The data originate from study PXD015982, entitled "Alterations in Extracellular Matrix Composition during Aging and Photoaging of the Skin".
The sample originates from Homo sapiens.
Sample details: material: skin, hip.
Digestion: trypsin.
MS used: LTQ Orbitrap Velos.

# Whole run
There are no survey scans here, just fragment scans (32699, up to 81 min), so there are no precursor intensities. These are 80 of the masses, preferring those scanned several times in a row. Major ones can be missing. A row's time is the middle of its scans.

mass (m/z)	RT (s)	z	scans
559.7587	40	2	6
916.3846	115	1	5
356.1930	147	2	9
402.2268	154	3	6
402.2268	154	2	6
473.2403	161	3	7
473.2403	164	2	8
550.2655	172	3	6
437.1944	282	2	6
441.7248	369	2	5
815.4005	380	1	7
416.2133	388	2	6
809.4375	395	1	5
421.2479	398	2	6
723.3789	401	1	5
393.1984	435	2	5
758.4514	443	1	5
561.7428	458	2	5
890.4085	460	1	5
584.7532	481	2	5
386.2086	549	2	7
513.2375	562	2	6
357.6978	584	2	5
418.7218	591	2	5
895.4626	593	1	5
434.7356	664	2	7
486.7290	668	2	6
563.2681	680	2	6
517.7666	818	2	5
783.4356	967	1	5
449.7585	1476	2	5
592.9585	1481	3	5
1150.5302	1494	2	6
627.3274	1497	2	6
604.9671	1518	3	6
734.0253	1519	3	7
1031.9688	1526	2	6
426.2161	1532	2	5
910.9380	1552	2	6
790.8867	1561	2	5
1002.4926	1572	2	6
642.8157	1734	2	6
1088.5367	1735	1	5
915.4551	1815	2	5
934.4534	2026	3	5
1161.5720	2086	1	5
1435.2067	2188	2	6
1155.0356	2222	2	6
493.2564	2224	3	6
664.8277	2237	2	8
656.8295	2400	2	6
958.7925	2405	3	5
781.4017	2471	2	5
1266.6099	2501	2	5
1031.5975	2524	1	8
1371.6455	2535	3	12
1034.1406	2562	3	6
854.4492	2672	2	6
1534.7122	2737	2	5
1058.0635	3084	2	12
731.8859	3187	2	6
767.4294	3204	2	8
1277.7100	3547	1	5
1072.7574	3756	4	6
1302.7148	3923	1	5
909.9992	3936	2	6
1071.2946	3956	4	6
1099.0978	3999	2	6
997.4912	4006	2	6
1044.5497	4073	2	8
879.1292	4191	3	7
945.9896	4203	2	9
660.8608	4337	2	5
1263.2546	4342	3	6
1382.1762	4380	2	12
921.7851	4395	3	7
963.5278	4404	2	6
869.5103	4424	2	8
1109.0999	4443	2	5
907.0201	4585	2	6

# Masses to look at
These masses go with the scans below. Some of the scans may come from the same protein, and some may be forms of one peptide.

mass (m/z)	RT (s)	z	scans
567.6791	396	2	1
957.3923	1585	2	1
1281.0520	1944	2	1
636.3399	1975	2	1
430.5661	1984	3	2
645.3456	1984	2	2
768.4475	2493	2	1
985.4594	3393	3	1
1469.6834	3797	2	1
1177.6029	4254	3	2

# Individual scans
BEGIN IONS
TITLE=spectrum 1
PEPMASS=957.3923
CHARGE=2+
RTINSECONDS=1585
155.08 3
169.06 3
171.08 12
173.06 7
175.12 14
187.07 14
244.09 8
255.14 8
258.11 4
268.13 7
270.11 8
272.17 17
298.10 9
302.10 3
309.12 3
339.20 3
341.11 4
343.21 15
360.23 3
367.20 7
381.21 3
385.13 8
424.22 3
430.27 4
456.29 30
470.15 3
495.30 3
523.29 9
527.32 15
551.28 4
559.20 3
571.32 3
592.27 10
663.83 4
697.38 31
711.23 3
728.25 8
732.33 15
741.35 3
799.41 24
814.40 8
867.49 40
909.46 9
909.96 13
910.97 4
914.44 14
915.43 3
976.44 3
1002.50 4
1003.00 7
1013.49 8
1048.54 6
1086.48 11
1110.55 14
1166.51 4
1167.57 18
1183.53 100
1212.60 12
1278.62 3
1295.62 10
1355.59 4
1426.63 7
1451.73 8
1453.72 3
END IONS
Sequences that fit:
  GDEGEAGDPGDDNNDIAPR | firm
Source protein: Collagen alpha-1(VI) chain (COL6A1, P12109)
Marked peaks: 155.08 is internal-PG | 169.06 is internal-EG-18 | 173.06 is b2 | 175.12 is y1 | 187.07 is internal-EG | 244.09 is internal-AGD | 255.14 is y2-17 | 258.11 is internal-GEA | 270.11 is internal-GDP | 272.17 is y2 | 302.10 is b3 | 341.11 is b4-18 | 343.21 is y3 | 385.13 is internal-DPGD | 456.29 is y4 | 470.15 is b5-18 | 559.20 is b6 | 571.32 is y5 | 592.27 is y11^2 | 799.41 is y7 | 914.44 is y8 | 1086.48 is y10 | 1166.51 is y11-17 | 1183.53 is y11 | 1355.59 is y13 | 1426.63 is y14

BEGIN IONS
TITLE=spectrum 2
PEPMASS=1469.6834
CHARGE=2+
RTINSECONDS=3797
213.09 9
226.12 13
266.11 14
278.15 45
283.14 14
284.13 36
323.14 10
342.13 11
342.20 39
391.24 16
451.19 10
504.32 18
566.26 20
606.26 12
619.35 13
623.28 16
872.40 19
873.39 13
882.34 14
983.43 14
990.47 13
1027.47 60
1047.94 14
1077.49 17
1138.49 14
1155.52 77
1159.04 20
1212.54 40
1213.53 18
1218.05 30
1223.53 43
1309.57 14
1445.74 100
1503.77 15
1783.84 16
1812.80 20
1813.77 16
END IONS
Sequences that fit:
  GPEGPQGPP(+15.99)GHQGPPGPDEC(+57.02)EILDIIMK | speculative
Source protein: Collagen alpha-1(VI) chain (COL6A1, P12109), if the peptide is right
Marked peaks: 213.09 is internal-PD | 226.12 is internal-PQ | 266.11 is b3-18 | 278.15 is y2 | 283.14 is internal-GPQ | 284.13 is b3 | 323.14 is b4-18 | 342.13 is internal-PDE | 342.20 is internal-ILD | 391.24 is y3 | 504.32 is y4 | 566.26 is b6 | 606.26 is b7-17 | 619.35 is y5 | 623.28 is b7 | 872.40 is b10-18 | 1027.47 is b11 | 1138.49 is b12-17 | 1155.52 is b12 | 1212.54 is b13 | 1218.05 is b24^2 | 1309.57 is b14 | 1783.84 is y16

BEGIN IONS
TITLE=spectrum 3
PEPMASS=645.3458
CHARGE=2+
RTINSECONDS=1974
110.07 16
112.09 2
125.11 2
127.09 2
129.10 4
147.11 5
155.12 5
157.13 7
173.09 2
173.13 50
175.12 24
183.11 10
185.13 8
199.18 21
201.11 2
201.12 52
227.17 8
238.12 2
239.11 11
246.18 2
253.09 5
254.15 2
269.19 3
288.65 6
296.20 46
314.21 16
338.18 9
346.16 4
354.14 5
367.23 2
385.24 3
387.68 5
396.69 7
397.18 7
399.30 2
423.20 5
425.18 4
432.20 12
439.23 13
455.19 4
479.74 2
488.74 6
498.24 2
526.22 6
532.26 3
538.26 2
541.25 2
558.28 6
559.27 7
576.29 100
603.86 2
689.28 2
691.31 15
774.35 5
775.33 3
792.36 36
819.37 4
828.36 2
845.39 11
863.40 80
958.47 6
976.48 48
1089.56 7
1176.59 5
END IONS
Sequences that fit:
  LSIIATDHTYR | firm
Source protein: Collagen alpha-1(VI) chain (COL6A1, P12109)
Marked peaks: 110.07 is Imm-H | 112.09 is Imm-R-17 | 157.13 is internal-IA-28 | 173.09 is internal-AT | 173.13 is a2 | 175.12 is y1 | 183.11 is b2-18 | 185.13 is internal-IA | 199.18 is internal-II-28 | 201.12 is b2 | 227.17 is internal-II | 239.11 is internal-HT | 253.09 is internal-DH | 296.20 is b3-18 | 314.21 is b3 | 338.18 is y2 | 346.16 is y5^2 | 354.14 is internal-TDH | 385.24 is internal-SIIA | 387.68 is y6-18^2 | 396.69 is y6^2 | 423.20 is y7-18^2 | 425.18 is internal-ATDH | 432.20 is y7^2 | 439.23 is y3 | 455.19 is internal-TDHT | 479.74 is y8-18^2 | 488.74 is y8^2 | 558.28 is y4-18 | 559.27 is y4-17 | 576.29 is y4 | 691.31 is y5 | 774.35 is y6-18 | 775.33 is y6-17 | 792.36 is y6 | 845.39 is y7-18 | 863.40 is y7 | 958.47 is y8-18 | 976.48 is y8 | 1089.56 is y9 | 1176.59 is y10

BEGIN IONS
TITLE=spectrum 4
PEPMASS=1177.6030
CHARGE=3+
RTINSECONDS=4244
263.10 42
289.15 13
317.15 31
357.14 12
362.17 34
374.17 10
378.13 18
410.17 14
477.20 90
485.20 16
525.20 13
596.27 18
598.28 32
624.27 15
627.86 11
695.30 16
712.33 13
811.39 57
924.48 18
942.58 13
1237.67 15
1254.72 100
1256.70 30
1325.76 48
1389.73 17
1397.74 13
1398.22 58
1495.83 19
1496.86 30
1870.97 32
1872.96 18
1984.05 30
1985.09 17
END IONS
Sequences that fit:
  DVFDFIPGSDQLNVISC(+57.02)QGLAPSQGRP(+15.99)GLSLVK | speculative
Source protein: Collagen alpha-1(VI) chain (COL6A1, P12109), if the peptide is right
Marked peaks: 263.10 is internal-FD | 357.14 is internal-PGSD | 362.17 is b3 | 410.17 is internal-FDF | 477.20 is b4 | 485.20 is internal-PGSDQ | 596.27 is a5 | 598.28 is internal-PGSDQL | 624.27 is b5 | 627.86 is y12^2 | 942.58 is y9 | 1254.72 is y12 | 1325.76 is y13 | 1397.74 is y27^2 | 1870.97 is y18 | 1984.05 is y19

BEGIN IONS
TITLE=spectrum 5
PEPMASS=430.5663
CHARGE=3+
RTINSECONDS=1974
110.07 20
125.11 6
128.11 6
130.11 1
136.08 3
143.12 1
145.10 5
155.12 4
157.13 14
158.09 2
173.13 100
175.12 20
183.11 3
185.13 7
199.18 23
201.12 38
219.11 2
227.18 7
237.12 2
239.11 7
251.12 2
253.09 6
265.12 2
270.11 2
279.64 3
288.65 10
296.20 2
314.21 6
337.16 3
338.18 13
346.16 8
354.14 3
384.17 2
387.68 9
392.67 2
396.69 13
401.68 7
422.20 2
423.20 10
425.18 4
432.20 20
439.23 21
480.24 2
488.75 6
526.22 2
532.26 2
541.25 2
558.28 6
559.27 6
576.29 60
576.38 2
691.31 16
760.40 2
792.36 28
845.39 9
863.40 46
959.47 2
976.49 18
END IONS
Same neutral mass as scan 3, in a different charge state and at about the same time. Recurring here: scan 3's y5, y5^2, y6, y6^2, y7, y7^2, y8 and y8^2.
Sequences that fit:
  LSIIATDHTYR | firm
Source protein: Collagen alpha-1(VI) chain (COL6A1, P12109)
Marked peaks: 110.07 is Imm-H | 136.08 is Imm-Y | 157.13 is internal-IA-28 | 158.09 is y1-17 | 173.13 is a2 | 175.12 is y1 | 183.11 is b2-18 | 185.13 is internal-IA | 199.18 is internal-II-28 | 201.12 is b2 | 227.18 is internal-II | 239.11 is internal-HT | 253.09 is internal-DH | 279.64 is y4-18^2 | 288.65 is y4^2 | 296.20 is b3-18 | 314.21 is b3 | 337.16 is y5-18^2 | 338.18 is y2 | 346.16 is y5^2 | 354.14 is internal-TDH | 387.68 is y6-18^2 | 396.69 is y6^2 | 422.20 is y3-17 | 423.20 is y7-18^2 | 425.18 is internal-ATDH | 432.20 is y7^2 | 439.23 is y3 | 488.75 is y8^2 | 558.28 is y4-18 | 559.27 is y4-17 | 576.29 is y4 | 691.31 is y5 | 792.36 is y6 | 845.39 is y7-18 | 863.40 is y7 | 976.49 is y8

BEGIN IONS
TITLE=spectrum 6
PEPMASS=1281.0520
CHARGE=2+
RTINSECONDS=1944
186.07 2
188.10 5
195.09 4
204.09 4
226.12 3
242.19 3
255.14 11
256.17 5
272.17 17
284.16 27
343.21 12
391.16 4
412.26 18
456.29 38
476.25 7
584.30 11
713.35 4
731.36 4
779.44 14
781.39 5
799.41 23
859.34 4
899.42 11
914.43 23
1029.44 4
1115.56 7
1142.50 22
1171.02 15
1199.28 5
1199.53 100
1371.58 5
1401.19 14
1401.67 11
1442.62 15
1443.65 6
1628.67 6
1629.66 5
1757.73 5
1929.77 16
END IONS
Compared with scan 1, this peptide measures about 647.32 Da heavier. Recurring here: scan 1's y2, y3, y4, y7 and y8.
Sequences that fit:
  GYP(+15.99)GLKGDEGEAGDP(+15.99)GDDNNDIAPR | fair
Source protein: Collagen alpha-1(VI) chain (COL6A1, P12109), if the peptide is right
Marked peaks: 242.19 is internal-LK | 255.14 is y2-17 | 272.17 is y2 | 284.16 is internal-P(+15.99)GL | 343.21 is y3 | 391.16 is b4 | 412.26 is internal-P(+15.99)GLK | 456.29 is y4 | 584.30 is internal-P(+15.99)GLKGD | 781.39 is y7-18 | 799.41 is y7 | 914.43 is y8 | 1029.44 is y9 | 1171.02 is y23^2 | 1199.53 is y11 | 1371.58 is y13 | 1442.62 is y14 | 1628.67 is y16 | 1629.66 is b17-18 | 1757.73 is y17 | 1929.77 is y19

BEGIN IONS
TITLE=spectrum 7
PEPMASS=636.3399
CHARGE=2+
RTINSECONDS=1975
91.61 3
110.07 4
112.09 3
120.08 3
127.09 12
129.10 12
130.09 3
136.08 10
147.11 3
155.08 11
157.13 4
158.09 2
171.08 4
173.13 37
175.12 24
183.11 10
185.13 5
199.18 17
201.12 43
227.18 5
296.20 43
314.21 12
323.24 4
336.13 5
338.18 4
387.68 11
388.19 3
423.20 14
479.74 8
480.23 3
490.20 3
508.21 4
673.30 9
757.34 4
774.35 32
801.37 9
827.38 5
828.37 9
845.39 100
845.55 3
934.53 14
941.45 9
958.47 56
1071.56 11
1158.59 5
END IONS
Relative to scan 3, the neutral mass is about 18.01 Da lighter. Shared peaks include that scan's b2, b3, y1 and y2. Shifted by that mass, divided by the ion's charge: that scan's y5 to 673.30, y6 to 774.35, y6^2 to 387.68, y7 to 845.39, y7^2 to 423.20.
Sequences that fit:
  LSIIATD(-18.01)HTYR | fair
  LSIIATDHT(-18.01)YR | speculative
Source protein: Collagen alpha-1(VI) chain (COL6A1, P12109)
Marked peaks (first sequence): 110.07 is Imm-H | 112.09 is Imm-R-17 | 136.08 is Imm-Y | 157.13 is internal-IA-28 | 158.09 is y1-17 | 173.13 is a2 | 175.12 is y1 | 183.11 is b2-18 | 185.13 is internal-IA | 199.18 is internal-II-28 | 201.12 is b2 | 227.18 is internal-II | 296.20 is b3-18 | 314.21 is b3 | 336.13 is internal-TD(-18.01)H | 338.18 is y2 | 387.68 is y6^2 | 423.20 is y7^2 | 479.74 is y8^2 | 673.30 is y5 | 774.35 is y6 | 827.38 is y7-18 | 828.37 is y7-17 | 845.39 is y7 | 941.45 is y8-17 | 958.47 is y8 | 1071.56 is y9 | 1158.59 is y10

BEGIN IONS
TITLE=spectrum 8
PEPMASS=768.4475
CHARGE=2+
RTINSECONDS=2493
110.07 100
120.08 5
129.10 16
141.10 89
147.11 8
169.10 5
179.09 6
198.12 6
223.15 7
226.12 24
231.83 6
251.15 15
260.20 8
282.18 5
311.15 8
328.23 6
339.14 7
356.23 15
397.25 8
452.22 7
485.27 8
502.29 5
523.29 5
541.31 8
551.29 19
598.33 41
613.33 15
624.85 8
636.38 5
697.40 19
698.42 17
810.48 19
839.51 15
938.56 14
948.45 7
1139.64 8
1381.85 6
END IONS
Sequences that fit:
  K(+57.02)GLEQLLVGGSHLK | tentative
  (+57.02)-KGLEQLLVGGSHLK | speculative
Source protein: Collagen alpha-1(VI) chain (COL6A1, P12109), if the peptide is right
Marked peaks (first sequence): 110.07 is Imm-H | 129.10 is y1-18 | 147.11 is y1 | 223.15 is internal-HL-28 | 226.12 is b2-17 | 251.15 is internal-HL | 260.20 is y2 | 328.23 is a3 | 339.14 is internal-GGSH | 356.23 is b3 | 397.25 is y3 | 485.27 is b4 | 523.29 is y5-18 | 541.31 is y5 | 598.33 is y6 | 613.33 is b5 | 697.40 is y7 | 810.48 is y8 | 839.51 is b7 | 938.56 is b8 | 1139.64 is b11

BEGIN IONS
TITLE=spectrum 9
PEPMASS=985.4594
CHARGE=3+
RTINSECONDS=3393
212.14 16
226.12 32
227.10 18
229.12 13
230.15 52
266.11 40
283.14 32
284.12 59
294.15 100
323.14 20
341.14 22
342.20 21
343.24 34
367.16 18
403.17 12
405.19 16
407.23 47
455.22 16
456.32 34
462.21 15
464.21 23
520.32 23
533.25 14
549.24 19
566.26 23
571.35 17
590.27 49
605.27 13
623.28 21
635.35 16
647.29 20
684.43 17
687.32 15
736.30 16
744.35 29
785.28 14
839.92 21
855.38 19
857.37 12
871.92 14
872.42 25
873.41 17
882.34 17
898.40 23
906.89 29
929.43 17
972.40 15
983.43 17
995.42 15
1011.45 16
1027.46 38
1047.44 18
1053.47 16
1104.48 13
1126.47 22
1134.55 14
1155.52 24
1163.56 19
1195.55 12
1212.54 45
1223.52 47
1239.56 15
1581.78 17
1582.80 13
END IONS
Sequences that fit:
  GPEGPQGPP(+15.99)GHQGPPGPDEC(+57.02)EILDIIM(+15.99)K | speculative
Source protein: Collagen alpha-1(VI) chain (COL6A1, P12109), if the peptide is right
Marked peaks: 230.15 is y2-64 | 266.11 is b3-18 | 283.14 is internal-GPQ | 284.12 is b3 | 294.15 is y2 | 323.14 is b4-18 | 341.14 is b4 | 342.20 is internal-ILD | 343.24 is y3-64 | 367.16 is internal-PGPD | 403.17 is internal-C(+57.02)EI | 405.19 is internal-PP(+15.99)GH | 407.23 is y3 | 456.32 is y4-64 | 464.21 is internal-PPGPD | 520.32 is y4 | 533.25 is internal-PP(+15.99)GHQ | 549.24 is b6-17 | 566.26 is b6 | 590.27 is internal-PP(+15.99)GHQG | 605.27 is b7-18 | 623.28 is b7 | 635.35 is y5 | 684.43 is y6-64 | 839.92 is y15-64^2 | 871.92 is y15^2 | 872.42 is y15^2 isotope | 1027.46 is b11 | 1047.44 is b21^2 | 1155.52 is b12 | 1212.54 is b13 | 1581.78 is y14-64

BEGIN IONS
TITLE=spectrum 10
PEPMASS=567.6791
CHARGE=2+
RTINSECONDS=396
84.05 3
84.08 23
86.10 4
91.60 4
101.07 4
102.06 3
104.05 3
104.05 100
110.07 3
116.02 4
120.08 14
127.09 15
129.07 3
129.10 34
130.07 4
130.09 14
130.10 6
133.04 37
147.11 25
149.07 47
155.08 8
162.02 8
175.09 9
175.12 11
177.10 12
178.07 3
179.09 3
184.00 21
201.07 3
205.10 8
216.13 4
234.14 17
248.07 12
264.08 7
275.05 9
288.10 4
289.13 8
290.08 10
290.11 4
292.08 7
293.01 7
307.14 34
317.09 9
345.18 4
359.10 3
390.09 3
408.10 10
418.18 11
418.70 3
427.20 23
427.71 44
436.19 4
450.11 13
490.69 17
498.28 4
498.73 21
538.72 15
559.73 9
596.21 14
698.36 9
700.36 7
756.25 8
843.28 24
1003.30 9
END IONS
Sequences that fit:
  MC(+57.02)SC(+57.02)C(+57.02)EC(+57.02)K | firm
Source protein: Collagen alpha-1(VI) chain (COL6A1, P12109)
Marked peaks: 84.05 is Imm-E-18 | 84.08 is Imm-K-17 | 102.06 is Imm-E | 104.05 is Imm-M | 129.10 is y1-18 | 130.09 is y1-17 | 133.04 is Imm-C(cam) | 147.11 is y1 | 264.08 is a2 | 289.13 is y2-18 | 290.11 is y2-17 | 292.08 is b2 | 307.14 is y2 | 390.09 is internal-C(+57.02)SC(+57.02)-18 | 408.10 is internal-C(+57.02)SC(+57.02) | 418.18 is y3-18 | 436.19 is y3 | 450.11 is internal-C(+57.02)C(+57.02)E | 596.21 is y4 | 756.25 is y5 | 843.28 is y6 | 1003.30 is y7

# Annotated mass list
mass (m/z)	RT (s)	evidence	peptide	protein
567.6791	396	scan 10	MC(+57.02)SC(+57.02)C(+57.02)EC(+57.02)K	COL6A1
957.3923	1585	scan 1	GDEGEAGDPGDDNNDIAPR	COL6A1
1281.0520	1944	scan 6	GYP(+15.99)GLKGDEGEAGDP(+15.99)GDDNNDIAPR (uncertain)	COL6A1, if the peptide is right
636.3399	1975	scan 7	LSIIATD(-18.01)HTYR (site uncertain)	COL6A1
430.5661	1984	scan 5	LSIIATDHTYR	COL6A1
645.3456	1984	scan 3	LSIIATDHTYR	COL6A1
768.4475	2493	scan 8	K(+57.02)GLEQLLVGGSHLK (only a guess)	COL6A1, if the peptide is right
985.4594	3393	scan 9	GPEGPQGPP(+15.99)GHQGPPGPDEC(+57.02)EILDIIM(+15.99)K (only a guess)	COL6A1, if the peptide is right
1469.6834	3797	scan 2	GPEGPQGPP(+15.99)GHQGPPGPDEC(+57.02)EILDIIMK (only a guess)	COL6A1, if the peptide is right
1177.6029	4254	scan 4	DVFDFIPGSDQLNVISC(+57.02)QGLAPSQGRP(+15.99)GLSLVK (only a guess)	COL6A1, if the peptide is right

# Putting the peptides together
- Scans 1, 3, 5, 7 and 10: 3 peptides of Collagen alpha-1(VI) chain (COL6A1, P12109). These scans cover residues 200-210, 547-565 and 603-610 of its 1028 residues. Scans 2, 4, 6, 8 and 9 may belong here too.